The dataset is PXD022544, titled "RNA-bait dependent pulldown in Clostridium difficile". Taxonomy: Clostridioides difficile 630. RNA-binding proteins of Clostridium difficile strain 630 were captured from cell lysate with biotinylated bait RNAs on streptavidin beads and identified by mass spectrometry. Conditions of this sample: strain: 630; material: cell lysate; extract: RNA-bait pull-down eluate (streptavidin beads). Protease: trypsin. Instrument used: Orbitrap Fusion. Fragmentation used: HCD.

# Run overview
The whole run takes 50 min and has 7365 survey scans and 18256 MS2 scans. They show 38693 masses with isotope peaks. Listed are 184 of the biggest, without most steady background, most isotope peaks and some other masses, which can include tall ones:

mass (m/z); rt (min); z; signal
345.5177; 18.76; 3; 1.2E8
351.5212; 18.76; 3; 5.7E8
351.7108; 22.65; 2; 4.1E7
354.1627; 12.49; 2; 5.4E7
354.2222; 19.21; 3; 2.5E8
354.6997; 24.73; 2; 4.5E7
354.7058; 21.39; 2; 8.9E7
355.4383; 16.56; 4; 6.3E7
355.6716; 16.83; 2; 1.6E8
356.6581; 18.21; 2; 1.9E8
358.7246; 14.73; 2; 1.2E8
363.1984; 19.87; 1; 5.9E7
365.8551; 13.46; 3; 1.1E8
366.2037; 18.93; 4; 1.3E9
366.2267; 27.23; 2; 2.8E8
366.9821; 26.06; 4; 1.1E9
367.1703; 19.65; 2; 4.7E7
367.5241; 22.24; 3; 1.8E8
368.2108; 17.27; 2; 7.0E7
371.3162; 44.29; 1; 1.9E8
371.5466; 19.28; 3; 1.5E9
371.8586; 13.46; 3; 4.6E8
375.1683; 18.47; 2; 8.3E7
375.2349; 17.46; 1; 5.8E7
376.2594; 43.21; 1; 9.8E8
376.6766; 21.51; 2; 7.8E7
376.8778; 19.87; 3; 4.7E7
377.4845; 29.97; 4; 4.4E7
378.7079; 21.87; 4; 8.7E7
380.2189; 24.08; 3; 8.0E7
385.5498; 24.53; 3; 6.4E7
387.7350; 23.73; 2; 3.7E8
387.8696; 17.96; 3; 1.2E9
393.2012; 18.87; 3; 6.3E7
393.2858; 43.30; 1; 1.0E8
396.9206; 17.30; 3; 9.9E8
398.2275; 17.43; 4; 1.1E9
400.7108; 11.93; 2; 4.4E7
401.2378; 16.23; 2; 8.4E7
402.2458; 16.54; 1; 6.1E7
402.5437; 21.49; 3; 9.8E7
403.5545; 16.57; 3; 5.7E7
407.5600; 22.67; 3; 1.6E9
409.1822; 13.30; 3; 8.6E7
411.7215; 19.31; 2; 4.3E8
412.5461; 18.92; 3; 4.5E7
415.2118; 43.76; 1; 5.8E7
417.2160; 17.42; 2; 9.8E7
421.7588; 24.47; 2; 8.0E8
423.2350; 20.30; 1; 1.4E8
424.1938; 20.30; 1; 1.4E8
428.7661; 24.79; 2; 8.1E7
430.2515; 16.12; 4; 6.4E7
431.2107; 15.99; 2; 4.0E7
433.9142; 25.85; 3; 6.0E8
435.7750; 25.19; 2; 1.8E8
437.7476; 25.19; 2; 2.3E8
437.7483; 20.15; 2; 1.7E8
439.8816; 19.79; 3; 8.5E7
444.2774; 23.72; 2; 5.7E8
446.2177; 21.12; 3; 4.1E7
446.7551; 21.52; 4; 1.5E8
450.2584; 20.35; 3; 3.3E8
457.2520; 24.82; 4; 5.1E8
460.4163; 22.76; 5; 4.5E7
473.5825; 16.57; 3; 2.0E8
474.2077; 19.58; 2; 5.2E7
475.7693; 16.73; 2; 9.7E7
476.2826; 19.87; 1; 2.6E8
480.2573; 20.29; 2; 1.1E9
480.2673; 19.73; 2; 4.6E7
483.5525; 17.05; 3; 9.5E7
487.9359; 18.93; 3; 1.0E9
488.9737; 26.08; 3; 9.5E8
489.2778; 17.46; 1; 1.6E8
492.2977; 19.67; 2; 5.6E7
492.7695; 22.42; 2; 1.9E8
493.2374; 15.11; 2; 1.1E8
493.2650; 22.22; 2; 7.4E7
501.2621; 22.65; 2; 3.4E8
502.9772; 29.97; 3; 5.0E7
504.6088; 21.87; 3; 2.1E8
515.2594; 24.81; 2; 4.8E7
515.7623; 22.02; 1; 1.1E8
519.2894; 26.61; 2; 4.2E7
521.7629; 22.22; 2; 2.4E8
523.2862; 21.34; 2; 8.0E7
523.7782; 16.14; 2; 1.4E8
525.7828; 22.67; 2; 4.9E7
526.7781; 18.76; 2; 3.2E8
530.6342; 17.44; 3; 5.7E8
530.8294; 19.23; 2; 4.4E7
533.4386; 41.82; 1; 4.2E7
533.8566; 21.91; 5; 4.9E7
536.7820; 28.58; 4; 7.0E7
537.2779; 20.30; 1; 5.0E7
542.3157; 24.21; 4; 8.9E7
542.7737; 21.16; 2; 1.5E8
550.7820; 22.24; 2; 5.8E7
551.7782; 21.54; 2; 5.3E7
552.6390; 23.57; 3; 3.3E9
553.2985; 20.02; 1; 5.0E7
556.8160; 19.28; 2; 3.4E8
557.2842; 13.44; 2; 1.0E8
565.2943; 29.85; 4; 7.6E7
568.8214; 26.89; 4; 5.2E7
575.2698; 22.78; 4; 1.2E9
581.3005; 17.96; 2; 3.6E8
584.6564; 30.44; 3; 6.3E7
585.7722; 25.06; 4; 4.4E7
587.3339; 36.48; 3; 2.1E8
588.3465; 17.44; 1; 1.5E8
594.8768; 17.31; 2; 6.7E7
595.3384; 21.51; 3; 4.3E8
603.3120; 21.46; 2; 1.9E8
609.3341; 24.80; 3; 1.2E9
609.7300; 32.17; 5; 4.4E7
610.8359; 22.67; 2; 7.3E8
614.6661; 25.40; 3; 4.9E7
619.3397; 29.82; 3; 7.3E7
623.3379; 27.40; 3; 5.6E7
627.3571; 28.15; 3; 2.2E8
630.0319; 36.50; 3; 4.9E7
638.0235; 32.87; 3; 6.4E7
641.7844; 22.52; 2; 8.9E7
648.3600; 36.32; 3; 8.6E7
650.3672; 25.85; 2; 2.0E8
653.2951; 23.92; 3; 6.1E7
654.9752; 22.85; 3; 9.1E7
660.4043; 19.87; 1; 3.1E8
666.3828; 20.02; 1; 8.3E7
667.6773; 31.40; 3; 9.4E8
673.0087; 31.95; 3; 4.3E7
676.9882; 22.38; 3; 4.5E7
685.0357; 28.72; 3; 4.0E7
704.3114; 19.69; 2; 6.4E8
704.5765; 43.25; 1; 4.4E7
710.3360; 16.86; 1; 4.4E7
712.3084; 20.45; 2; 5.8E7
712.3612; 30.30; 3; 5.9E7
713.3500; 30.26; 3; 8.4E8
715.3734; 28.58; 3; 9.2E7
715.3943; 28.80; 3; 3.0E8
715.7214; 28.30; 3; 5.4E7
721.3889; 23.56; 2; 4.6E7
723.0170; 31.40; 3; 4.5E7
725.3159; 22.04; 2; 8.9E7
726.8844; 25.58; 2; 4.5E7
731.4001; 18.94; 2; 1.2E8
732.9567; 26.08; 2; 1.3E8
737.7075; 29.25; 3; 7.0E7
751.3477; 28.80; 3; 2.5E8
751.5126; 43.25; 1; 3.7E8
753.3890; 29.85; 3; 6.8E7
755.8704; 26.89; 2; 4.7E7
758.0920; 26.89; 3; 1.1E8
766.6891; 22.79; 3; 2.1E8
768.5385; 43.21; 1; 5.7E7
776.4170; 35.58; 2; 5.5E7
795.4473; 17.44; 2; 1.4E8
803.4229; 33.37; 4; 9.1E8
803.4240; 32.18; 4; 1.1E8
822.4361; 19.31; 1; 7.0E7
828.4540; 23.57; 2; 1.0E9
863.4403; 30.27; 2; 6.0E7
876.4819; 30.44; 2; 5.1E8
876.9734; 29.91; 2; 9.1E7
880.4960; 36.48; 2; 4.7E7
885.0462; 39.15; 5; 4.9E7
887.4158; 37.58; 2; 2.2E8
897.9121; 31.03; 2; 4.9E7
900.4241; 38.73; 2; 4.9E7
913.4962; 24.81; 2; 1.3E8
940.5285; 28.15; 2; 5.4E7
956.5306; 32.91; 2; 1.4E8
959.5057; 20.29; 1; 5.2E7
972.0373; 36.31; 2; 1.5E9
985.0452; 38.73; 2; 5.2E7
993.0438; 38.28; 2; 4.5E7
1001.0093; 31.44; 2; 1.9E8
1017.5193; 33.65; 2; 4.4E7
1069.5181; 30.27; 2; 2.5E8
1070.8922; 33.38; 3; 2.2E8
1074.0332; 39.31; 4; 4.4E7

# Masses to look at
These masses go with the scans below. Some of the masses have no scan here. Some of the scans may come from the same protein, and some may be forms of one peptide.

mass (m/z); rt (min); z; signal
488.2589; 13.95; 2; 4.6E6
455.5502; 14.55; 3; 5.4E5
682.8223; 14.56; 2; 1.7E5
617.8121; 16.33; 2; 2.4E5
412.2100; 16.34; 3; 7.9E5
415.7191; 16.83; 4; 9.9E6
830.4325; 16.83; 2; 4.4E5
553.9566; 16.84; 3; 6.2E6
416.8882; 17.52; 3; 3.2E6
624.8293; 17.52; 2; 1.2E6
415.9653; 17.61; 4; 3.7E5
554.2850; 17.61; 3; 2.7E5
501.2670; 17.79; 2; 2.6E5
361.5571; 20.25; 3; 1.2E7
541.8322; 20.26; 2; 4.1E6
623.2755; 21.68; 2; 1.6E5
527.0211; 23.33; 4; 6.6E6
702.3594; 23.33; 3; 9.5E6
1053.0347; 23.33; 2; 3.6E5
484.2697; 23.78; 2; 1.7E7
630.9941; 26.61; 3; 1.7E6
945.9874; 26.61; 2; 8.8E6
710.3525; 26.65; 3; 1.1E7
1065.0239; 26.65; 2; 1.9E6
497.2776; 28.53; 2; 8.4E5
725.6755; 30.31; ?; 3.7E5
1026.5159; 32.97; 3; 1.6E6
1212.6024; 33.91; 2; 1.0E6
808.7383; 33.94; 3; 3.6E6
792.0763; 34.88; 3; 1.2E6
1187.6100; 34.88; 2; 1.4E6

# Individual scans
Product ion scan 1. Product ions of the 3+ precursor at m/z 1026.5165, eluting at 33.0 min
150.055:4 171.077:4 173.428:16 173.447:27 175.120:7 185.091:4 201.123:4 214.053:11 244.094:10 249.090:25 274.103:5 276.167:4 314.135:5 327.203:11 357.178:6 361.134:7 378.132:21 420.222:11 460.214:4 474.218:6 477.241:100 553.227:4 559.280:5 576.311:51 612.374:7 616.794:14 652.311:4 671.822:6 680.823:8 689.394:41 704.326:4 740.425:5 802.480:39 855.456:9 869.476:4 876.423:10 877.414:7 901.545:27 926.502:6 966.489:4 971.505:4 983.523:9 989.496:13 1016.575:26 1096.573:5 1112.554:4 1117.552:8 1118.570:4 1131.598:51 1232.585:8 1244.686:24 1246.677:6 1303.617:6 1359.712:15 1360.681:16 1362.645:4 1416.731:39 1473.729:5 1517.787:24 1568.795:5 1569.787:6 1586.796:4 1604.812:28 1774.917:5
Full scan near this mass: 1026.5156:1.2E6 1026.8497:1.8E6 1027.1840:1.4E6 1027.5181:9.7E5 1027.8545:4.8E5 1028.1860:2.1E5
Hits:
1) TM(ox)EPTKTALQDAGLSTGDIDDVLLVGGSTR (very high, 99%)
Protein: Chaperone protein DnaK (dnaK, Q182E8)
Peak labels: 477.241 [y5]; 576.311 [y6]; 1131.598 [y11]; 689.394 [y7]; 1416.731 [y14]; 802.480 [y8]; 1604.812 [y16]; 901.545 [y9]; 1016.575 [y10]; 249.090 [b2]; 1244.686 [y12]; 1517.787 [y15]; 378.132 [b3]; 1359.712 [y13]; 616.794 [b11^2]; 989.496 [b9]; 420.222 [y4]; 327.203 [internal PTK]; 244.094 [internal QD]; 876.423 [b8]; 680.823 [b13^2]; 1232.585 [b11]; 1117.552 [b10]; 175.120 [y1]; 612.374 [internal PTKTAL]; 361.134 [internal STGD]; 1303.617 [b12]; 357.178 [internal LQD]; 671.822 [b13-H2O^2]; 559.280 [b10^2]; 274.103 [internal TGD]; 1774.917 [y18]; 1473.729 [b14]; 314.135 [b3-CH4SO]; 460.214 [y5-NH3]; 201.123 [internal LS]; 1586.796 [y16-H2O]; 652.311 [b12^2]; 276.167 [y2]; 704.326 [b6]; 185.091 [b2-CH4SO]

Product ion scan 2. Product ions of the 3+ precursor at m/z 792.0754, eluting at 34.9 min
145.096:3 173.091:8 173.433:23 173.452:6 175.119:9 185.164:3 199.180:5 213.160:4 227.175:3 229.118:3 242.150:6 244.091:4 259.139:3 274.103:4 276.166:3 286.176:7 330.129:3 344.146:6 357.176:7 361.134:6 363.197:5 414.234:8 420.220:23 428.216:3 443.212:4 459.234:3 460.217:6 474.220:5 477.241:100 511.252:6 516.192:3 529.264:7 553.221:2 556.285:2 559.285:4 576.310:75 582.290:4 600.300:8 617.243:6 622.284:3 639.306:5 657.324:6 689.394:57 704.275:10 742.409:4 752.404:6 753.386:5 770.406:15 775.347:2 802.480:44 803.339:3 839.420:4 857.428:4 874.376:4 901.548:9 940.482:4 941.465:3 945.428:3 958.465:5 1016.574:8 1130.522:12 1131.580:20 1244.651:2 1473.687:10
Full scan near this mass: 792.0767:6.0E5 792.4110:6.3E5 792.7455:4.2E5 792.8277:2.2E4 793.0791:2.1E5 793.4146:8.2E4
Relative to scan 1, the neutral mass is about 703.32 Da lighter. Shared peaks include that scan's y2, y4, y5, y6, y7, y8, y9 and y10. Moved by the same mass: scan 1's b9 to 286.176 (b3 here), b10 to 414.234 (b4 here), b11 to 529.264 (b5 here), b12 to 600.300 (b6 here), b14 to 770.406 (b8 here).
Hits:
1) TALQDAGLSTGDIDDVLLVGGSTR (very high, 99%)
Protein: Chaperone protein DnaK (dnaK, Q182E8)
Peak labels: 477.241 [y5]; 576.310 [y6]; 689.394 [y7]; 802.480 [y8]; 420.220 [y4]; 770.406 [b8]; 1130.522 [b12]; 901.548 [y9]; 175.119 [y1]; 173.091 [b2]; 600.300 [b6]; 414.234 [b4]; 1016.574 [y10]; 357.176 [internal LQD]; 529.264 [b5]; 286.176 [b3]; 657.324 [b7]; 242.150 [internal LQ]; 344.146 [internal DID]; 511.252 [b5-H2O]; 361.134 [internal STGD]; 460.217 [y5-NH3]; 639.306 [b7-H2O]; 199.180 [internal LL-CO]; 363.197 [y3]; 753.386 [b8-NH3]; 857.428 [b9]; 213.160 [internal VL]; 244.091 [internal QD]; 443.212 [internal IDDV]; 582.290 [b6-H2O]; 839.420 [b9-H2O]; 274.103 [internal TGD]; 940.482 [b10-H2O]; 742.409 [a8]; 559.285 [y6-NH3]; 145.096 [a2]; 259.139 [y2-NH3]; 428.216 [internal ALQD]; 330.129 [internal DDV]; 185.164 [internal VL-CO]; 229.118 [internal DI]; 459.234 [y5-H2O]; 276.166 [y2]; 227.175 [internal LL]; 941.465 [b10-NH3]

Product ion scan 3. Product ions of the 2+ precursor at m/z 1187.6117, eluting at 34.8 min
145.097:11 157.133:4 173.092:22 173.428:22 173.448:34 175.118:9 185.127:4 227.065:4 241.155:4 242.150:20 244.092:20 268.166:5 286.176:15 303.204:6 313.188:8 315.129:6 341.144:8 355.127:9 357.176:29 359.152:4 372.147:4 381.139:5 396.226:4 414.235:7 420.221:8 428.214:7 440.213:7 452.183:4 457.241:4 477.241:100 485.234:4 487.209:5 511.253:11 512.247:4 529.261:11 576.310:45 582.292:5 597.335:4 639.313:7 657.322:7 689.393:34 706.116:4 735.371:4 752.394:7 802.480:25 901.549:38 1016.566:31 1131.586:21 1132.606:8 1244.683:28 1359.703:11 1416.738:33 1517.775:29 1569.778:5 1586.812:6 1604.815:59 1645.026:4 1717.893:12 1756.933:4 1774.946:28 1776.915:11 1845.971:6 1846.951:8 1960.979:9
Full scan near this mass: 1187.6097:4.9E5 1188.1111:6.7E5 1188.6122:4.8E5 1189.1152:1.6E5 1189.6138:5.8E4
Same neutral mass as scan 2, in a different charge state and at about the same time. Shared peaks include that scan's y1, y4, y5, y6, y7, y8, y9 and y10.
Hits:
1) TALQDAGLSTGDIDDVLLVGGSTR (very high, 99%)
Protein: Chaperone protein DnaK (dnaK, Q182E8)
Peak labels: 477.241 [y5]; 1604.815 [y16]; 576.310 [y6]; 901.549 [y9]; 689.393 [y7]; 1416.738 [y14]; 1016.566 [y10]; 357.176 [internal LQD]; 1517.775 [y15]; 1244.683 [y12]; 802.480 [y8]; 173.092 [b2]; 1131.586 [y11]; 242.150 [internal LQ]; 244.092 [internal QD]; 286.176 [b3]; 1717.893 [y17]; 511.253 [b5-H2O]; 1359.703 [y13]; 529.261 [b5]; 145.097 [a2]; 1960.979 [y20]; 175.118 [y1]; 313.188 [internal ALQ]; 420.221 [y4]; 657.322 [b7]; 752.394 [b8-H2O]; 428.214 [internal ALQD]; 639.313 [b7-H2O]; 414.235 [b4]; 315.129 [internal QDA]; 1845.971 [y19]; 1586.812 [y16-H2O]; 268.166 [b3-H2O]; 582.292 [b6-H2O]; 157.133 [internal AL-CO]; 396.226 [b4-H2O]; 185.127 [internal AL]

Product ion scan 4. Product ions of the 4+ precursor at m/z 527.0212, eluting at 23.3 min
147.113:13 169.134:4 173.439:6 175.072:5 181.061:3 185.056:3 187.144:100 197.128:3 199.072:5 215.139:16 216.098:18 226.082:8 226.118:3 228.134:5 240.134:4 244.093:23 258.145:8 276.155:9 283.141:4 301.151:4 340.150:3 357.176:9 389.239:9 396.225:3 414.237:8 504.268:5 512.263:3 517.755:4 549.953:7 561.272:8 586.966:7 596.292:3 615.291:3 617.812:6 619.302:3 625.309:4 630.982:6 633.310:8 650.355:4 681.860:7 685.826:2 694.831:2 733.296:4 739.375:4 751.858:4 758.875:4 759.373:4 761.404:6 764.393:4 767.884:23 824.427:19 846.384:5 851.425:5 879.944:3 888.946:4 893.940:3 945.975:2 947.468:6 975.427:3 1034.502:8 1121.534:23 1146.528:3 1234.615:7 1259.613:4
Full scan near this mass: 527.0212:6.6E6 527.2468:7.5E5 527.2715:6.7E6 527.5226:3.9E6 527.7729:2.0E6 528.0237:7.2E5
Hits:
1) TLNELGDKISSGEKEDIEK (very high, 99%)
Protein: Chaperone protein DnaK (dnaK, Q182E8)
Peak labels: 187.144 [a2]; 767.884 [y14^2]; 244.093 [internal NE]; 1121.534 [y10]; 824.427 [y15^2]; 216.098 [internal NE-CO]; 215.139 [b2]; 147.113 [y1]; 357.176 [internal LNE]; 389.239 [y3]; 276.155 [y2]; 226.082 [internal NE-H2O]; 561.272 [y10^2]; 258.145 [y2-H2O]; 633.310 [y5]; 414.237 [internal LGDK]; 1034.502 [y9]; 681.860 [y12^2]; 1234.615 [y11]; 549.953 [y15^3]; 761.404 [y6]; 617.812 [y11^2]; 630.982 [y17^3]; 947.468 [y8]; 228.134 [internal LN]; 175.072 [internal SS]; 504.268 [y4]; 301.151 [internal GDK]; 888.946 [y16^2]; 759.373 [y14-NH3^2]; 739.375 [y13^2]; 758.875 [y14-H2O^2]; 517.755 [y9^2]; 879.944 [y16-H2O^2]; 512.263 [y14^3]; 197.128 [b2-H2O]; 945.975 [y17^2]

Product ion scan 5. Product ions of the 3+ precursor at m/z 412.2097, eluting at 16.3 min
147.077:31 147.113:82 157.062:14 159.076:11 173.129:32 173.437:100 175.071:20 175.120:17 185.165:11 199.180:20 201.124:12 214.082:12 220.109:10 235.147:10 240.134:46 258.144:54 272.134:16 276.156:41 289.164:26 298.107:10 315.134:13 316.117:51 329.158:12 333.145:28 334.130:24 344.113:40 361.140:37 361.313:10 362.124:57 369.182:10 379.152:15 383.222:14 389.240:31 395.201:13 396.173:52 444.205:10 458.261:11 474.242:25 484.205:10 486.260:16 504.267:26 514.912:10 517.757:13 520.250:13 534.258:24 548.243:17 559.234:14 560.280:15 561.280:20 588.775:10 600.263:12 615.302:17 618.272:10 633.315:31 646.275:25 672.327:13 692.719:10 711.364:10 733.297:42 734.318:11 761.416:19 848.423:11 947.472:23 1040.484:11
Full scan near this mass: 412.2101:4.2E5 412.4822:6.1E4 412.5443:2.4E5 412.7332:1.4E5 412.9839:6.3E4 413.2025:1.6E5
Against scan 4, the neutral mass is about 870.45 Da lighter. Recurring here: scan 4's y2, y3, y4, y5, y6, y8, y9^2 and y10^2.
Hits:
1) ISSGEKEDIEK (very high, 99%)
Protein: Chaperone protein DnaK (dnaK, Q182E8)
Peak labels: 147.113 [y1]; 258.144 [y2-H2O]; 276.156 [y2]; 361.140 [internal SSGE]; 173.129 [a2]; 389.240 [y3]; 633.315 [y5]; 504.267 [y4]; 474.242 [y8^2]; 947.472 [y8]; 561.280 [y10^2]; 761.416 [y6]; 615.302 [y5-H2O]; 486.260 [y4-H2O]; 517.757 [y9^2]; 201.124 [b2]

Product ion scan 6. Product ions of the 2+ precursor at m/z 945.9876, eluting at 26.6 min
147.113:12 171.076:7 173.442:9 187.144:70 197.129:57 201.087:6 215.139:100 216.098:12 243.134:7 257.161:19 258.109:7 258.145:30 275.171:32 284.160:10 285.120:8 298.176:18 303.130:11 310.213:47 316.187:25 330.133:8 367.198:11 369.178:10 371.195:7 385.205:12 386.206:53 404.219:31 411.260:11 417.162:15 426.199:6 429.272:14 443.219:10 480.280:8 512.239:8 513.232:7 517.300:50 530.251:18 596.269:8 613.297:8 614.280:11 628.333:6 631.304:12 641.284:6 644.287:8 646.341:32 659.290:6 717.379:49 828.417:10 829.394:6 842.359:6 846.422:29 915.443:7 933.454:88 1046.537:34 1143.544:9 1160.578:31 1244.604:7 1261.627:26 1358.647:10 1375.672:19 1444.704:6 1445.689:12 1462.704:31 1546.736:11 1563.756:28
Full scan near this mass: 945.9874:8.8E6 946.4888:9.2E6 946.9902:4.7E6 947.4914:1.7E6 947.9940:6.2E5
Hits:
1) ITITSNTNLSEAEIEQK (very high, 99%)
Protein: Chaperone protein DnaK (dnaK, Q182E8)
Peak labels: 215.139 [b2]; 933.454 [y8]; 187.144 [a2]; 197.129 [b2-H2O]; 386.206 [y3-H2O]; 517.300 [y4]; 717.379 [y6]; 310.213 [b3-H2O]; 1046.537 [y9]; 646.341 [y5]; 275.171 [y2]; 1160.578 [y10]; 404.219 [y3]; 1462.704 [y13]; 258.145 [y2-NH3]; 846.422 [y7]; 1563.756 [y14]; 1261.627 [y11]; 316.187 [internal TIT]; 1375.672 [y12]; 257.161 [y2-H2O]; 298.176 [internal TIT-H2O]; 417.162 [internal SEAE]; 429.272 [b4]; 147.113 [y1]; 1445.689 [y13-NH3]; 216.098 [internal NT]; 1546.736 [y14-NH3]; 303.130 [internal TSN]; 411.260 [b4-H2O]; 1358.647 [y12-NH3]; 828.417 [b8-NH3]; 1143.544 [y10-NH3]; 285.120 [internal TSN-H2O]; 330.133 [internal EAE]; 371.195 [internal IEQ]; 258.109 [internal EQ]; 1244.604 [y11-NH3]; 243.134 [internal EI]; 915.443 [y8-H2O]; 628.333 [y5-H2O]; 829.394 [y7-NH3]; 201.087 [internal EA]; 1444.704 [y13-H2O]

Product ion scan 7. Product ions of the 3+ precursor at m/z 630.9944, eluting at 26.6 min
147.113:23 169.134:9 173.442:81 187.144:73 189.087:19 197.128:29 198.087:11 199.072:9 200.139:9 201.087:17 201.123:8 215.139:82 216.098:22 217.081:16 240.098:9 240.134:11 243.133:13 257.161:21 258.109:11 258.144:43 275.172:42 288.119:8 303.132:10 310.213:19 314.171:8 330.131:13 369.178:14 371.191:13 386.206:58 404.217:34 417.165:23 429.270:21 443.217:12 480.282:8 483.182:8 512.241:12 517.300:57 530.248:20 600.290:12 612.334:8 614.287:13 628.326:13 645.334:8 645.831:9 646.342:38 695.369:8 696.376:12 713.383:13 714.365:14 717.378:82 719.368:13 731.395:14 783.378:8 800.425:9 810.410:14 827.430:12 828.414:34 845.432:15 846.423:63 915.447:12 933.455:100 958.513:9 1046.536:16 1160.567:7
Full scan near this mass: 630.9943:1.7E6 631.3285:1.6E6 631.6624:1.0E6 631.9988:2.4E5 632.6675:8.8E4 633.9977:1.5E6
Same neutral mass as scan 6, in a different charge state and at about the same time. Shared peaks include that scan's y3, y4, y5, y6, y7, y8, y9 and y10.
Hits:
1) ITITSNTNLSEAEIEQK (very high, 99%)
Protein: Chaperone protein DnaK (dnaK, Q182E8)
Peak labels: 933.455 [y8]; 215.139 [b2]; 717.378 [y6]; 187.144 [a2]; 846.423 [y7]; 386.206 [y3-H2O]; 517.300 [y4]; 258.144 [y2-NH3]; 275.172 [y2]; 646.342 [y5]; 828.414 [b8-NH3]; 404.217 [y3]; 197.128 [b2-H2O]; 417.165 [internal SEAE]; 147.113 [y1]; 216.098 [internal NT]; 257.161 [y2-H2O]; 429.270 [b4]; 310.213 [b3-H2O]; 189.087 [internal TS]; 201.087 [internal EA]; 1046.536 [y9]; 217.081 [internal SE]; 845.432 [b8]; 731.395 [b7]; 714.365 [b7-NH3]; 713.383 [b7-H2O]; 628.326 [y5-H2O]; 330.131 [internal EAE]; 371.191 [internal IEQ]; 243.133 [internal EI]; 827.430 [b8-H2O]; 915.447 [y8-H2O]; 443.217 [internal EAEI]; 258.109 [internal EQ]; 198.087 [internal NT-H2O]; 303.132 [internal TSN]; 199.072 [internal SE-H2O]; 958.513 [b9]; 240.098 [internal EQ-H2O]; 201.123 [internal LS]; 288.119 [internal SEA]; 314.171 [internal AEI]; 612.334 [b6-H2O]; 1160.567 [y10]

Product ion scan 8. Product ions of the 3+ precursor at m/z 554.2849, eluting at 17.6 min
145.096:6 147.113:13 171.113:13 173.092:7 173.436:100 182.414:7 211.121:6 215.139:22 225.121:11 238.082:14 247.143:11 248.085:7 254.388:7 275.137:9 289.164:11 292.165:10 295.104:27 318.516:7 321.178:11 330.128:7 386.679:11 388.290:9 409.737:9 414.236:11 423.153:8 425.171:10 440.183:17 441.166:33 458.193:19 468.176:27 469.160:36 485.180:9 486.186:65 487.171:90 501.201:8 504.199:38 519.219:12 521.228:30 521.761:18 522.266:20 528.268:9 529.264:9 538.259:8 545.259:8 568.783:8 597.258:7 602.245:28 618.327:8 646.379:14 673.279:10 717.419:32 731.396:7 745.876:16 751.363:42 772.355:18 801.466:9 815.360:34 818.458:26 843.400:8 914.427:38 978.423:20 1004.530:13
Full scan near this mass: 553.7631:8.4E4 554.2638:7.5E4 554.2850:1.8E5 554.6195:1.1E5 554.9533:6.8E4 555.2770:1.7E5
Hits:
1) AVKDN(deam)QDATAEELKK (high, 95%)
Protein: Chaperone protein DnaK (dnaK, Q182E8)
Peak labels: 717.419 [y6]; 818.458 [y7]; 772.355 [b7]; 745.876 [y13^2]; 646.379 [y5]; 171.113 [b2]; 1004.530 [y9]; 147.113 [y1]; 414.236 [b4]; 386.679 [b7^2]; 388.290 [y3]; 409.737 [y7^2]; 529.264 [b5]; 843.400 [b8]

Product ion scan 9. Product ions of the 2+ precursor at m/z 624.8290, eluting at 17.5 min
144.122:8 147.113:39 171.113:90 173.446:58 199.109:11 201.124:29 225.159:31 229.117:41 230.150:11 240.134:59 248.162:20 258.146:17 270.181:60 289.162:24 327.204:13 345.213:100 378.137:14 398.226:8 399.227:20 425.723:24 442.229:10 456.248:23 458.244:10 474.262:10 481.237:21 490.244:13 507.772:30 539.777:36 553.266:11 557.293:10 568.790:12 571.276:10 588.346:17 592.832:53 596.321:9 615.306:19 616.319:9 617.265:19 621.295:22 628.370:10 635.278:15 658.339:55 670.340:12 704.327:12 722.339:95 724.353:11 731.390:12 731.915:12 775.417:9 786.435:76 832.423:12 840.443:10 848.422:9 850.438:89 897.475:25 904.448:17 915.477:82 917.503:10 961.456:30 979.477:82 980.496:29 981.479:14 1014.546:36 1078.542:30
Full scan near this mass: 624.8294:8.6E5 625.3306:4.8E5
Hits:
1) GLVEKTM(ox)EPTK (very high, 99%)
Protein: Chaperone protein DnaK (dnaK, Q182E8)
Peak labels: 345.213 [y3]; 722.339 [y6]; 171.113 [b2]; 850.438 [y7]; 915.477 [y8-CH4SO]; 979.477 [y8]; 786.435 [y7-CH4SO]; 270.181 [b3]; 240.134 [internal EK-H2O]; 658.339 [y6-CH4SO]; 592.832 [precursor-CH4SO^2]; 229.117 [internal VE]; 147.113 [y1]; 539.777 [y9^2]; 1014.546 [y9-CH4SO]; 1078.542 [y9]; 961.456 [y8-H2O]; 201.124 [internal VE-CO]; 425.723 [y7^2]; 456.248 [y4-H2O]; 621.295 [y5]; 481.237 [y8-H2O^2]; 248.162 [y2]; 399.227 [b4]; 904.448 [b8]; 258.146 [internal EK]; 378.137 [internal TM(ox)E]; 327.204 [y3-H2O]; 490.244 [y8^2]; 704.327 [y6-H2O]; 832.423 [y7-H2O]; 230.150 [y2-H2O]; 199.109 [internal PT]; 458.244 [y8-CH4SO^2]; 628.370 [b6]; 474.262 [y4]; 557.293 [y5-CH4SO]; 775.417 [b7]; 596.321 [y10^2]; 616.319 [precursor-NH3^2]

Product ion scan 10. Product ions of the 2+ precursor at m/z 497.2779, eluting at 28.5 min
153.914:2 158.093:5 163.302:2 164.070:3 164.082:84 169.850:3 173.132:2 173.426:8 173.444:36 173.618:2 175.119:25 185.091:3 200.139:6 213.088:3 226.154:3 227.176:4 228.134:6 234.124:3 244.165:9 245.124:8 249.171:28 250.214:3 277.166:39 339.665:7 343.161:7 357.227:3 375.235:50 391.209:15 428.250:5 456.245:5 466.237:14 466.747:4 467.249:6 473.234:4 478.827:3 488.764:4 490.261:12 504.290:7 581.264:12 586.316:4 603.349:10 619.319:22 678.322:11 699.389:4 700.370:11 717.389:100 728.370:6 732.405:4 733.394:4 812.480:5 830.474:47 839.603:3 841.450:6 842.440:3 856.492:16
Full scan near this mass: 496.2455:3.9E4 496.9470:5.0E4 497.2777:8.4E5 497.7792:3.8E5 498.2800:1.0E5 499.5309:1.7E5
Hits:
1) (+26)-HLNIDLSR (high, 85%)
2) another sequence or form (very low, 15%)
Protein: Chaperone protein DnaK (dnaK, Q182E8)
Peak labels: 717.389 [y6]; 164.082 [b1]; 375.235 [y3]; 830.474 [y7]; 277.166 [b2]; 249.171 [a2]; 175.119 [y1]; 619.319 [b5]; 391.209 [b3]; 490.261 [y4]; 603.349 [y5]; 245.124 [y2-NH3]; 504.290 [b4]; 343.161 [internal NID]; 200.139 [internal LN-CO]; 228.134 [internal LN]; 158.093 [y1-NH3]; 456.245 [internal LNID]; 586.316 [y5-NH3]; 488.764 [precursor-NH3^2]; 473.234 [y4-NH3]; 732.405 [b6]; 357.227 [y3-H2O]

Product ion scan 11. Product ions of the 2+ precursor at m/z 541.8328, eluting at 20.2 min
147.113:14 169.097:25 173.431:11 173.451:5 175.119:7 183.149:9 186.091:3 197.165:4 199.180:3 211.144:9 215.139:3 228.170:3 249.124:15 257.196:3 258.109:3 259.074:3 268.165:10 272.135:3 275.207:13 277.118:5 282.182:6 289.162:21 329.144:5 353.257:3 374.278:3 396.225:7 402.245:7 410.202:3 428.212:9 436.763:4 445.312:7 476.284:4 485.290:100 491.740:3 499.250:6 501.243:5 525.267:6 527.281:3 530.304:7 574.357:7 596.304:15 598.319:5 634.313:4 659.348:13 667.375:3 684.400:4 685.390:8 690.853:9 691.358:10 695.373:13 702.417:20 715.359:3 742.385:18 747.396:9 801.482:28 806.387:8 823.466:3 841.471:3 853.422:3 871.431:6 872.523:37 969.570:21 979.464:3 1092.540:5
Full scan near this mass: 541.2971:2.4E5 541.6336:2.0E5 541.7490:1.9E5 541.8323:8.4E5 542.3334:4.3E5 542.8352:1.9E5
Hits:
1) IPAVQEAVKK (very high, 99%)
Protein: Chaperone protein DnaK (dnaK, Q182E8)
Peak labels: 485.290 [y9^2]; 872.523 [y8]; 801.482 [y7]; 169.097 [internal PA]; 969.570 [y9]; 702.417 [y6]; 596.304 [internal PAVQEA]; 147.113 [y1]; 275.207 [y2]; 268.165 [internal PAV]; 211.144 [b2]; 428.212 [internal AVQE]; 183.149 [a2]; 685.390 [y6-NH3]; 396.225 [internal PAVQ]; 445.312 [y4]; 574.357 [y5]; 282.182 [b3]; 525.267 [internal PAVQE]; 329.144 [internal QEA]; 436.763 [y8^2]; 476.284 [y9-H2O^2]; 684.400 [y6-H2O]; 374.278 [y3]; 228.170 [internal VK]; 257.196 [y2-H2O]; 258.109 [internal QE]

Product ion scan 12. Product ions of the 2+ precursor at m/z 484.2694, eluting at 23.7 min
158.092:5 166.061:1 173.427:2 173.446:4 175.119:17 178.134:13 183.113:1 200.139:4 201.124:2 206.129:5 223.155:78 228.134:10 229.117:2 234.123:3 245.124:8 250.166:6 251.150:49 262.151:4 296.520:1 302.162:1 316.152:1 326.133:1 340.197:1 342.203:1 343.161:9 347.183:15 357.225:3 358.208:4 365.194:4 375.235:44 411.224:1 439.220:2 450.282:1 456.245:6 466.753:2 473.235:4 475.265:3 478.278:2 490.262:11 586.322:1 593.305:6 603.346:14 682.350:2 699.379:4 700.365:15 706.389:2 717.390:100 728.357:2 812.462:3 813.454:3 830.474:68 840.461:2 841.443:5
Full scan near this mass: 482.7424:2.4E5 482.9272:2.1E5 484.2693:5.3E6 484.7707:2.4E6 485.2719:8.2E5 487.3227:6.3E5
Compared with scan 10, this peptide measures about 26.02 Da lighter. Shared peaks include that scan's y1, y3, y4, y5, y6 and y7. Moved by the same mass: scan 10's b2 to 251.150, b3 to 365.194, b4 to 478.278, b5 to 593.305, b6 to 706.389.
Hits:
1) HLNIDLSR (very high, 99%)
Protein: Chaperone protein DnaK (dnaK, Q182E8)
Peak labels: 717.390 [y6]; 223.155 [a2]; 830.474 [y7]; 251.150 [b2]; 375.235 [y3]; 175.119 [y1]; 700.365 [y6-NH3]; 347.183 [b3-H2O]; 603.346 [y5]; 490.262 [y4]; 228.134 [internal LN]; 343.161 [internal NID]; 245.124 [y2-NH3]; 456.245 [internal LNID]; 593.305 [b5]; 158.092 [y1-NH3]; 358.208 [y3-NH3]; 473.235 [y4-NH3]; 262.151 [y2]; 699.379 [y6-H2O]; 365.194 [b3]; 200.139 [internal LN-CO]; 475.265 [precursor-H2O^2]; 813.454 [y7-NH3]; 812.462 [y7-H2O]; 357.225 [y3-H2O]; 201.124 [internal LS]; 229.117 [internal ID]; 478.278 [b4]; 706.389 [b6]; 586.322 [y5-NH3]; 450.282 [a4]; 183.113 [internal LS-H2O]; 316.152 [internal DLS]; 342.203 [internal IDL]

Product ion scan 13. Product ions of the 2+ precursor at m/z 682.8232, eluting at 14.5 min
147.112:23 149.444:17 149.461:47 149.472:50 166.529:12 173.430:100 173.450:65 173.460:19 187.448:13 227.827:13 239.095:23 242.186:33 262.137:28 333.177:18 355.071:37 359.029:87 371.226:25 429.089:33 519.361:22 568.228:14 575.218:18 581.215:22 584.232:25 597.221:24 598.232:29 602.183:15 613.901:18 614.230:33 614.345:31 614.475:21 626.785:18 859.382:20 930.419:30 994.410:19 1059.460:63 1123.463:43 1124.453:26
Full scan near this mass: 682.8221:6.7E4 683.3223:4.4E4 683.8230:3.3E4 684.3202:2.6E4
Hits:
1) IKEAEM(ox)NAEADK (high, 90%)
Protein: Chaperone protein DnaK (dnaK, Q182E8)
Peak labels: 1059.460 [y10-CH4SO]; 1123.463 [y10]; 242.186 [b2]; 930.419 [y9-CH4SO]; 262.137 [y2]; 371.226 [b3]; 147.112 [y1]; 859.382 [y8-CH4SO]; 994.410 [y9]; 333.177 [y3]

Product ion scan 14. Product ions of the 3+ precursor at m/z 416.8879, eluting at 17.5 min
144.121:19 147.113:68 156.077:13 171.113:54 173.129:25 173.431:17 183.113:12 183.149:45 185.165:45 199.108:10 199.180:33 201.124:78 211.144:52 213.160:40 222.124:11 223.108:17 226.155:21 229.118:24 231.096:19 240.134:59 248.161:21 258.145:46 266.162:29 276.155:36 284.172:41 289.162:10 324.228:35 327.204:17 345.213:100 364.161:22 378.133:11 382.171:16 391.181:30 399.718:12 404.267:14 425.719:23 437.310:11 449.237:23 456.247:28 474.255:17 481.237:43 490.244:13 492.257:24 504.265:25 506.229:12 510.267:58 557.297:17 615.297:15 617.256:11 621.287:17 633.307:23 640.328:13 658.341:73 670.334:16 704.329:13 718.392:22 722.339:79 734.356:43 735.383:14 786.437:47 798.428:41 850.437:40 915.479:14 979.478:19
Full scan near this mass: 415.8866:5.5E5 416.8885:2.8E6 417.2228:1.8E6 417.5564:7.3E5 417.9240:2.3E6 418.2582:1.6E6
Same neutral mass as scan 9, at another charge and at about the same time. Recurring here: scan 9's y3, y4, y5, y6, y7, y7^2, y8 and y8^2.
Hits:
1) GLVEKTM(ox)EPTK (very high, 99%)
Protein: Chaperone protein DnaK (dnaK, Q182E8)
Peak labels: 345.213 [y3]; 722.339 [y6]; 658.341 [y6-CH4SO]; 147.113 [y1]; 171.113 [b2]; 786.437 [y7-CH4SO]; 481.237 [y8-H2O^2]; 850.437 [y7]; 456.247 [y4-H2O]; 229.118 [y4-NH3^2]; 425.719 [y7^2]; 248.161 [y2]; 979.478 [y8]; 557.297 [y5-CH4SO]; 621.287 [y5]; 474.255 [y4]; 327.204 [y3-H2O]; 915.479 [y8-CH4SO]; 704.329 [y6-H2O]; 490.244 [y8^2]; 506.229 [internal EKTM(ox)]; 378.133 [internal TM(ox)E]

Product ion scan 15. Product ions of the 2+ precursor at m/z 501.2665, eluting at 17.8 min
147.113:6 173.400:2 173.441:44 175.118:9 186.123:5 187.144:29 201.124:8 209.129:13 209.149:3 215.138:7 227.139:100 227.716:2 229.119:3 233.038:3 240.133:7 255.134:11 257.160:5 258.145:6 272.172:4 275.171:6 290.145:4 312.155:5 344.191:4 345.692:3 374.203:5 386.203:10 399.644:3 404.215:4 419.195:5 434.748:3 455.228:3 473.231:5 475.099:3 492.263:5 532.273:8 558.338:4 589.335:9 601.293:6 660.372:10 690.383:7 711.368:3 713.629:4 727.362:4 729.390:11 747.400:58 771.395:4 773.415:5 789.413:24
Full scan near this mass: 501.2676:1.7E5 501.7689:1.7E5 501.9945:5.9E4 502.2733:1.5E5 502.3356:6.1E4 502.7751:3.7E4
Hits:
1) (+26)-DLGTGKEQK (high, 85%)
2) another sequence or form (very low, 15%)
Protein: Chaperone protein DnaK (dnaK, Q182E8)
Peak labels: 227.139 [a2]; 747.400 [y7]; 729.390 [y7-H2O]; 255.134 [b2]; 386.203 [y3-H2O]; 589.335 [y5]; 690.383 [y6]; 147.113 [y1]; 275.171 [y2]; 258.145 [y2-NH3]; 492.263 [precursor-H2O^2]; 374.203 [y7^2]; 257.160 [y2-H2O]; 186.123 [internal GK]; 312.155 [b3]; 727.362 [b7]; 344.191 [internal GTGK]; 404.215 [y3]; 345.692 [y6^2]

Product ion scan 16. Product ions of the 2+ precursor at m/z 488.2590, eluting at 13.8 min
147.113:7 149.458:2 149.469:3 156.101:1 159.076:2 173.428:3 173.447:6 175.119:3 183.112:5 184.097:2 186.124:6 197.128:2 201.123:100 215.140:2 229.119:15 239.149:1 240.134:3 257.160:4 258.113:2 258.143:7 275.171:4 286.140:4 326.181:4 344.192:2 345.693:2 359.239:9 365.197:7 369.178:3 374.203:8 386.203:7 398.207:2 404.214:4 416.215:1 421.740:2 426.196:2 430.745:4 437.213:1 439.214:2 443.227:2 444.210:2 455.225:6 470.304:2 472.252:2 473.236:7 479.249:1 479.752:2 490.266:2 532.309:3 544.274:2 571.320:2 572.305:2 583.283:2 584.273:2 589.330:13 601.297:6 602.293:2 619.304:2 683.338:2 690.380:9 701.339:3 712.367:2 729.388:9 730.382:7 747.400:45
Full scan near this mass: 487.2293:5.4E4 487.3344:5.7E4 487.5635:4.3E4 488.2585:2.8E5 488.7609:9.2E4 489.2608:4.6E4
Against scan 15, this peptide measures about 26.01 Da lighter. The peaks in common include scan 15's y1, y2, y3, y5, y6, y6^2, y7 and y7^2. Moved by the same mass: scan 15's b2 to 229.119, b3 to 286.140.
Hits:
1) DLGTGKEQK (very high, 99%)
Protein: Chaperone protein DnaK (dnaK, Q182E8)
Peak labels: 201.123 [a2]; 747.400 [y7]; 229.119 [b2]; 589.330 [y5]; 729.388 [y7-H2O]; 690.380 [y6]; 374.203 [y7^2]; 258.143 [a3]; 147.113 [y1]; 386.203 [y3-H2O]; 365.197 [y7-H2O^2]; 186.124 [internal GK]; 275.171 [y2]; 404.214 [y3]; 286.140 [b3]; 257.160 [y2-H2O]; 430.745 [y8^2]; 369.178 [b4-H2O]; 532.309 [y4]; 344.192 [internal GTGK]; 345.693 [y6^2]; 426.196 [b5-H2O]; 159.076 [internal GT]; 683.338 [b7-H2O]; 571.320 [y5-H2O]; 444.210 [b5]; 479.752 [precursor-H2O^2+i]; 572.305 [b6]; 421.740 [y8-H2O^2]; 443.227 [internal GKEQ]; 416.215 [a5]; 479.249 [precursor-H2O^2]

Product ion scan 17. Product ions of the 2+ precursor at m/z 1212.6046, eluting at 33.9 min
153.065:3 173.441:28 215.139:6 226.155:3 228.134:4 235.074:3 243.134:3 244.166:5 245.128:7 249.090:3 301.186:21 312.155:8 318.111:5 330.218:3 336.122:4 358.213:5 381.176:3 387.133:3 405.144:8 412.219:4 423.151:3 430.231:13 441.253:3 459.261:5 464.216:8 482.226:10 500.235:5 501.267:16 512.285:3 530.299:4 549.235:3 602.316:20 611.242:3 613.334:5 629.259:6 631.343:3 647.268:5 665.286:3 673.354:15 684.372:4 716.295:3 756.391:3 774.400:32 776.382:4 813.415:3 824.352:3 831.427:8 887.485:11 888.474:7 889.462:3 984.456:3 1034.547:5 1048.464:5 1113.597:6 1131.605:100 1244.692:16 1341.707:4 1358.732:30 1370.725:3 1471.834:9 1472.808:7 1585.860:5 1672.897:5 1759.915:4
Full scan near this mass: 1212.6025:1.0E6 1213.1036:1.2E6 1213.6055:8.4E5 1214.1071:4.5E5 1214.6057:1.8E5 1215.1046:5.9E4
Hits:
1) ELSSTM(ox)SSNINLPFITATAEGPK (very high, 99%)
Protein: Chaperone protein DnaK (dnaK, Q182E8)
Peak labels: 1131.605 [y11]; 774.400 [y8]; 1358.732 [y13]; 301.186 [y3]; 602.316 [y6]; 501.267 [y5]; 1244.692 [y12]; 673.354 [y7]; 430.231 [y4]; 887.485 [y9]; 312.155 [b3-H2O]; 245.128 [internal PF]; 215.139 [a2]; 1113.597 [y11-H2O]; 500.235 [b5-H2O]; 244.166 [y2]; 1585.860 [y15]; 1048.464 [b10-H2O]; 318.111 [internal STM(ox)-H2O]; 647.268 [b6-H2O]; 1672.897 [y16]; 358.213 [internal LPF]; 1034.547 [y10]; 459.261 [internal PFIT]; 530.299 [internal PFITA]; 228.134 [internal NI]; 412.219 [y4-H2O]; 336.122 [internal STM(ox)]; 1759.915 [y17]; 1341.707 [y13-NH3]; 249.090 [internal TM(ox)]; 243.134 [b2]; 631.343 [internal PFITAT]; 226.155 [y2-H2O]; 235.074 [internal M(ox)S]; 665.286 [b6]; 756.391 [y8-H2O]

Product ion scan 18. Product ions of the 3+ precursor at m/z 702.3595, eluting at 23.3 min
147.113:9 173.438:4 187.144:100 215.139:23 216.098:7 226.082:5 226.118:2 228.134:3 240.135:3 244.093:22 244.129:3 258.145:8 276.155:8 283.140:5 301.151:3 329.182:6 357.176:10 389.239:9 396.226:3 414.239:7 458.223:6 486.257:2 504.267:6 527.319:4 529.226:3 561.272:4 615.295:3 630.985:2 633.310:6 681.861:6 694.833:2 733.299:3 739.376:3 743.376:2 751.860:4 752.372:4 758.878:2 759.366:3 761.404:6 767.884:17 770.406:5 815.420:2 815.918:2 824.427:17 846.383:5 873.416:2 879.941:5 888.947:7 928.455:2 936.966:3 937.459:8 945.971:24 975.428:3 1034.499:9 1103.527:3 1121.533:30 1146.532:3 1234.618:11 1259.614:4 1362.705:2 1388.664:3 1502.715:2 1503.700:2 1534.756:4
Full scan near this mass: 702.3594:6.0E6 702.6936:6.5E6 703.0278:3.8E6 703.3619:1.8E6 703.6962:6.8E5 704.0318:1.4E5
The same neutral mass as scan 4, at another charge and at about the same time. The peaks in common include scan 4's y11, y12^2, y13^2, y14^2, y15^2, y16^2, y17^2 and y17^3.
Hits:
1) TLNELGDKISSGEKEDIEK (very high, 99%)
Protein: Chaperone protein DnaK (dnaK, Q182E8)
Peak labels: 187.144 [a2]; 1121.533 [y10]; 945.971 [y17^2]; 215.139 [b2]; 244.093 [internal NE]; 824.427 [y15^2]; 767.884 [y14^2]; 1234.618 [y11]; 357.176 [internal LNE]; 389.239 [y3]; 1034.499 [y9]; 147.113 [y1]; 276.155 [y2]; 258.145 [y2-H2O]; 937.459 [y17-NH3^2]; 216.098 [internal NE-CO]; 888.947 [y16^2]; 329.182 [b3]; 761.404 [y6]; 681.861 [y12^2]; 504.267 [y4]; 633.310 [y5]; 458.223 [b4]; 226.082 [internal NE-H2O]; 879.941 [y16-H2O^2]; 1534.756 [y14]; 561.272 [y10^2]; 759.366 [y14-NH3^2]; 615.295 [y5-H2O]; 936.966 [y17-H2O^2]; 1103.527 [y10-H2O]; 228.134 [internal LN]; 301.151 [internal GDK]; 244.129 [internal DK]; 739.376 [y13^2]; 630.985 [y17^3]; 815.918 [y15-NH3^2]; 758.878 [y14-H2O^2]; 1362.705 [y12]; 815.420 [y15-H2O^2]; 486.257 [y4-H2O]; 873.416 [y7-NH3]

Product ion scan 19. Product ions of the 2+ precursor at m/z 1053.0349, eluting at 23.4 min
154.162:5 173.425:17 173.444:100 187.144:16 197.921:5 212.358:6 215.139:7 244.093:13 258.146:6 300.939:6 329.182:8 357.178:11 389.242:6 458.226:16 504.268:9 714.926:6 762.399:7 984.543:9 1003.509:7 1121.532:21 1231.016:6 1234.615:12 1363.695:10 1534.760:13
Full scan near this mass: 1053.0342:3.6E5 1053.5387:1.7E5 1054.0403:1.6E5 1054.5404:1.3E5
The same neutral mass as scan 4, at another charge and at about the same time. Recurring here: that scan's b2, y3, y4, y10 and y11.
Hits:
1) TLNELGDKISSGEKEDIEK (high, 90%)
Protein: Chaperone protein DnaK (dnaK, Q182E8)
Peak labels: 1121.532 [y10]; 458.226 [b4]; 187.144 [a2]; 1534.760 [y14]; 1234.615 [y11]; 357.178 [internal LNE]; 504.268 [y4]; 984.543 [b9]; 329.182 [b3]; 215.139 [b2]; 258.146 [y2-H2O]; 389.242 [y3]

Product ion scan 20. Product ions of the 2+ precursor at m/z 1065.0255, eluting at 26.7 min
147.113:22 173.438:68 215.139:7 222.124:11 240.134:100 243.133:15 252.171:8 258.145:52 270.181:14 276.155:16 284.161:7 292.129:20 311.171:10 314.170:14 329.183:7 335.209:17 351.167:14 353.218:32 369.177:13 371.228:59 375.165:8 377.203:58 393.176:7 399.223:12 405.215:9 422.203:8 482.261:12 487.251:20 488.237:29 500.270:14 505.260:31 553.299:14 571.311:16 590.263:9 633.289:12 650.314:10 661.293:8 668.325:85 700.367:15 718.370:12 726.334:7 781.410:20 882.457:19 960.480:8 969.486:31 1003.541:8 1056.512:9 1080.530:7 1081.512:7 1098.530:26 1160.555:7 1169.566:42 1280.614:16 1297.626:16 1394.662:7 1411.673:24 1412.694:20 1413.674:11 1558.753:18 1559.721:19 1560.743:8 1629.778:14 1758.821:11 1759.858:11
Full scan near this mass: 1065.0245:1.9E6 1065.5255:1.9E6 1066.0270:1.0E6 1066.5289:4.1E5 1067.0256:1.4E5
Hits:
1) EKIEAFNQAESTIYQTEK (very high, 99%)
Protein: Chaperone protein DnaK (dnaK, Q182E8)
Peak labels: 240.134 [b2-H2O]; 668.325 [y5]; 371.228 [b3]; 377.203 [y3]; 258.145 [b2]; 1169.566 [y10]; 353.218 [b3-H2O]; 505.260 [y4]; 969.486 [y8]; 488.237 [y4-NH3]; 1098.530 [y9]; 1411.673 [y12]; 147.113 [y1]; 487.251 [y4-H2O]; 292.129 [internal YQ]; 781.410 [y6]; 882.457 [y7]; 1558.753 [y13]; 571.311 [b5]; 276.155 [y2]; 1297.626 [y11]; 700.367 [b6-H2O]; 243.133 [internal IE]; 1629.778 [y14]; 500.270 [b4]; 314.170 [internal IEA]; 553.299 [b5-H2O]; 718.370 [b6]; 482.261 [b4-H2O]; 1758.821 [y15]; 650.314 [y5-H2O]; 1056.512 [precursor-NH3^2]; 405.215 [internal IYQ]; 375.165 [internal YQT-H2O]; 960.480 [b8]; 1160.555 [b10]; 1081.512 [y9-NH3]; 215.139 [internal TI]; 393.176 [internal YQT]; 1080.530 [y9-H2O]

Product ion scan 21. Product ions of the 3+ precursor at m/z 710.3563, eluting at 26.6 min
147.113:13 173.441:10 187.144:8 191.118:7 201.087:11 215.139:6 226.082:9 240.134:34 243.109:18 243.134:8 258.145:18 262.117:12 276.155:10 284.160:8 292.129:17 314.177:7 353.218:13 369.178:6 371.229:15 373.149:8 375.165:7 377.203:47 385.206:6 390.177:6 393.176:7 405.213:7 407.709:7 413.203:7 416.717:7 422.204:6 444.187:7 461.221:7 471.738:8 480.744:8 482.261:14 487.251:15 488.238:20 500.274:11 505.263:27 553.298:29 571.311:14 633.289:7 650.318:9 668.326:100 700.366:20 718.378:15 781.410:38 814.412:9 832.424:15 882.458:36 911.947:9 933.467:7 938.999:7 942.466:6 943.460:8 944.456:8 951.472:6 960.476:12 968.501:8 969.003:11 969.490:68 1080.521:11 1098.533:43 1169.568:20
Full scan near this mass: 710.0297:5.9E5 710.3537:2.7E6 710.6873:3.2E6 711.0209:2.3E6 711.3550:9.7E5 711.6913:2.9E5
The same neutral mass as scan 20, at another charge and at about the same time. Shared peaks include that scan's y3, y4, y5, y6, y7, y8, y9 and y10.
Hits:
1) EKIEAFNQAESTIYQTEK (high, 90%)
Protein: Chaperone protein DnaK (dnaK, Q182E8)
Peak labels: 668.326 [y5]; 969.490 [y8]; 377.203 [y3]; 1098.533 [y9]; 781.410 [y6]; 882.458 [y7]; 240.134 [b2-H2O]; 553.298 [b5-H2O]; 505.263 [y4]; 700.366 [b6-H2O]; 488.238 [y4-NH3]; 1169.568 [y10]; 243.109 [internal NQ]; 258.145 [b2]; 292.129 [internal YQ]; 832.424 [b7]; 371.229 [b3]; 718.378 [b6]; 487.251 [y4-H2O]; 482.261 [b4-H2O]; 571.311 [b5]; 353.218 [b3-H2O]; 147.113 [y1]; 262.117 [internal FN]; 960.476 [b8]; 1080.521 [y9-H2O]; 500.274 [b4]; 201.087 [internal EA]; 276.155 [y2]; 814.412 [b7-H2O]; 650.318 [y5-H2O]; 187.144 [internal TI-CO]; 243.134 [internal IE]; 944.456 [b8-NH3+i]; 471.738 [b8-H2O^2]; 943.460 [b8-NH3]; 480.744 [b8^2]; 407.709 [b7-H2O^2]; 375.165 [internal YQT-H2O]; 416.717 [b7^2]; 405.213 [internal IYQ]; 393.176 [internal YQT]; 390.177 [internal FNQ]; 215.139 [internal TI]; 951.472 [y8-H2O]; 942.466 [b8-H2O]

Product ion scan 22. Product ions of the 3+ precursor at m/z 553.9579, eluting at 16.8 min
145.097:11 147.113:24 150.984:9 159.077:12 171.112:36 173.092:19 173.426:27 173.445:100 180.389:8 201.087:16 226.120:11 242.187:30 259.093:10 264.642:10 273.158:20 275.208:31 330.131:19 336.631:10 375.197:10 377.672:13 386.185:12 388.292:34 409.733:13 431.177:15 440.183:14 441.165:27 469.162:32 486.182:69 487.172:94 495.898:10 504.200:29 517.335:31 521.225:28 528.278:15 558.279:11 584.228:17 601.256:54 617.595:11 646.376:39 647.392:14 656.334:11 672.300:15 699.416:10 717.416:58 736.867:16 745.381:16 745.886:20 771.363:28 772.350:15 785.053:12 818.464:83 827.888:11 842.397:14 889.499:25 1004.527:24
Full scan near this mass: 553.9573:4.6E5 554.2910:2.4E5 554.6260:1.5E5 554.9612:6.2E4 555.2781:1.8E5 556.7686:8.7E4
Compared with scan 8, the neutral mass is about 0.98 Da lighter. Recurring here: that scan's b2, y1, y3, y5, y6, y7, y7^2 and y9. Shifted by that mass, divided by the ion's charge: that scan's b5 to 528.278, b7 to 771.363, b7^2 to 386.185, y13^2 to 745.381.
Hits:
1) AVKDNQDATAEELKK (very high, 99%)
Protein: Chaperone protein DnaK (dnaK, Q182E8)
Peak labels: 818.464 [y7]; 717.416 [y6]; 646.376 [y5]; 171.112 [b2]; 388.292 [y3]; 275.208 [y2]; 517.335 [y4]; 242.187 [internal LK]; 771.363 [b7]; 889.499 [y8]; 147.113 [y1]; 1004.527 [y9]; 745.886 [y13^2+i]; 330.131 [internal AEE]; 173.092 [internal AT]; 745.381 [y13^2]; 201.087 [internal AE]; 736.867 [y13-NH3^2]; 528.278 [b5]; 431.177 [internal TAEE]; 842.397 [b8]; 377.672 [b7-NH3^2]; 409.733 [y7^2]; 386.185 [b7^2]; 145.097 [internal AT-CO]; 558.279 [y10-NH3^2]; 656.334 [b6]; 259.093 [internal EE]; 264.642 [b5^2]

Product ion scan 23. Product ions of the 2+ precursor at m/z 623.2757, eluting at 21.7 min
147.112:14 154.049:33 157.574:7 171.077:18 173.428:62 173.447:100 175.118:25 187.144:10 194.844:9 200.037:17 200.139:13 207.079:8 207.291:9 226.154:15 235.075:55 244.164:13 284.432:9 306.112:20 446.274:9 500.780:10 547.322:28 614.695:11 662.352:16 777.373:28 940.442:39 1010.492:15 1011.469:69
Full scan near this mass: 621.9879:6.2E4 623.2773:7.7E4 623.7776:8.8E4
Hits:
1) SM(ox)AYDN(deam)TTLGR (very high, 99%)
Protein: Chaperone protein DnaK (dnaK, Q182E8)
Peak labels: 1011.469 [y9]; 235.075 [b2]; 940.442 [y8]; 547.322 [y5]; 777.373 [y7]; 175.118 [y1]; 306.112 [b3]; 171.077 [b2-CH4SO]; 662.352 [y6]; 446.274 [y4]; 207.079 [a2]

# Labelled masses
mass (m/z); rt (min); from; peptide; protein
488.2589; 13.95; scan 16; DLGTGKEQK; dnaK
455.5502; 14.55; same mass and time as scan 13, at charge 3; IKEAEM(ox)NAEADK; dnaK
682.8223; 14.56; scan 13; IKEAEM(ox)NAEADK; dnaK
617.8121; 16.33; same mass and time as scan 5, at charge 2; ISSGEKEDIEK; dnaK
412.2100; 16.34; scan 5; ISSGEKEDIEK; dnaK
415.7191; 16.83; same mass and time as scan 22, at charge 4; AVKDNQDATAEELKK; dnaK
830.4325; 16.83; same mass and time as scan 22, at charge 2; AVKDNQDATAEELKK; dnaK
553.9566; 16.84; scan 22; AVKDNQDATAEELKK; dnaK
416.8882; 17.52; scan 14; GLVEKTM(ox)EPTK; dnaK
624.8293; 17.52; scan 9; GLVEKTM(ox)EPTK; dnaK
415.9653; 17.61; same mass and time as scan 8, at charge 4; AVKDN(deam)QDATAEELKK; dnaK
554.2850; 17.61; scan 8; AVKDN(deam)QDATAEELKK; dnaK
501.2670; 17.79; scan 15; (+26)-DLGTGKEQK; dnaK
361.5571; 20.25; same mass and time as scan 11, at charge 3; IPAVQEAVKK; dnaK
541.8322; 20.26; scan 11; IPAVQEAVKK; dnaK
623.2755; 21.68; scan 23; SM(ox)AYDN(deam)TTLGR; dnaK
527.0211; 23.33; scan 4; TLNELGDKISSGEKEDIEK; dnaK
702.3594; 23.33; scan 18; TLNELGDKISSGEKEDIEK; dnaK
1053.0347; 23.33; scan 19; TLNELGDKISSGEKEDIEK; dnaK
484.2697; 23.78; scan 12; HLNIDLSR; dnaK
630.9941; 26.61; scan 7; ITITSNTNLSEAEIEQK; dnaK
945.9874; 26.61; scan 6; ITITSNTNLSEAEIEQK; dnaK
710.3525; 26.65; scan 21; EKIEAFNQAESTIYQTEK; dnaK
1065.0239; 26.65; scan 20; EKIEAFNQAESTIYQTEK; dnaK
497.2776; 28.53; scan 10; (+26)-HLNIDLSR; dnaK
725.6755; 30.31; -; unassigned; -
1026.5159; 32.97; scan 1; TM(ox)EPTKTALQDAGLSTGDIDDVLLVGGSTR; dnaK
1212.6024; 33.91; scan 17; ELSSTM(ox)SSNINLPFITATAEGPK; dnaK
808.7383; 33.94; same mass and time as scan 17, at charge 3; ELSSTM(ox)SSNINLPFITATAEGPK; dnaK
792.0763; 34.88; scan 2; TALQDAGLSTGDIDDVLLVGGSTR; dnaK
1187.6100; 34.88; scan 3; TALQDAGLSTGDIDDVLLVGGSTR; dnaK

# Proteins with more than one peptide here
- Scans 1, 2, 3, 4, 5, 6, 7, 8, 9, 10, 11, 12, 13, 14, 15, 16, 17, 18, 19, 20, 21, 22 and 23: 14 peptides of Chaperone protein DnaK (dnaK, Q182E8). These scans cover residues 244-274, 283-327, 418-428, 462-499, 503-539 and 546-560 of its 615 residues.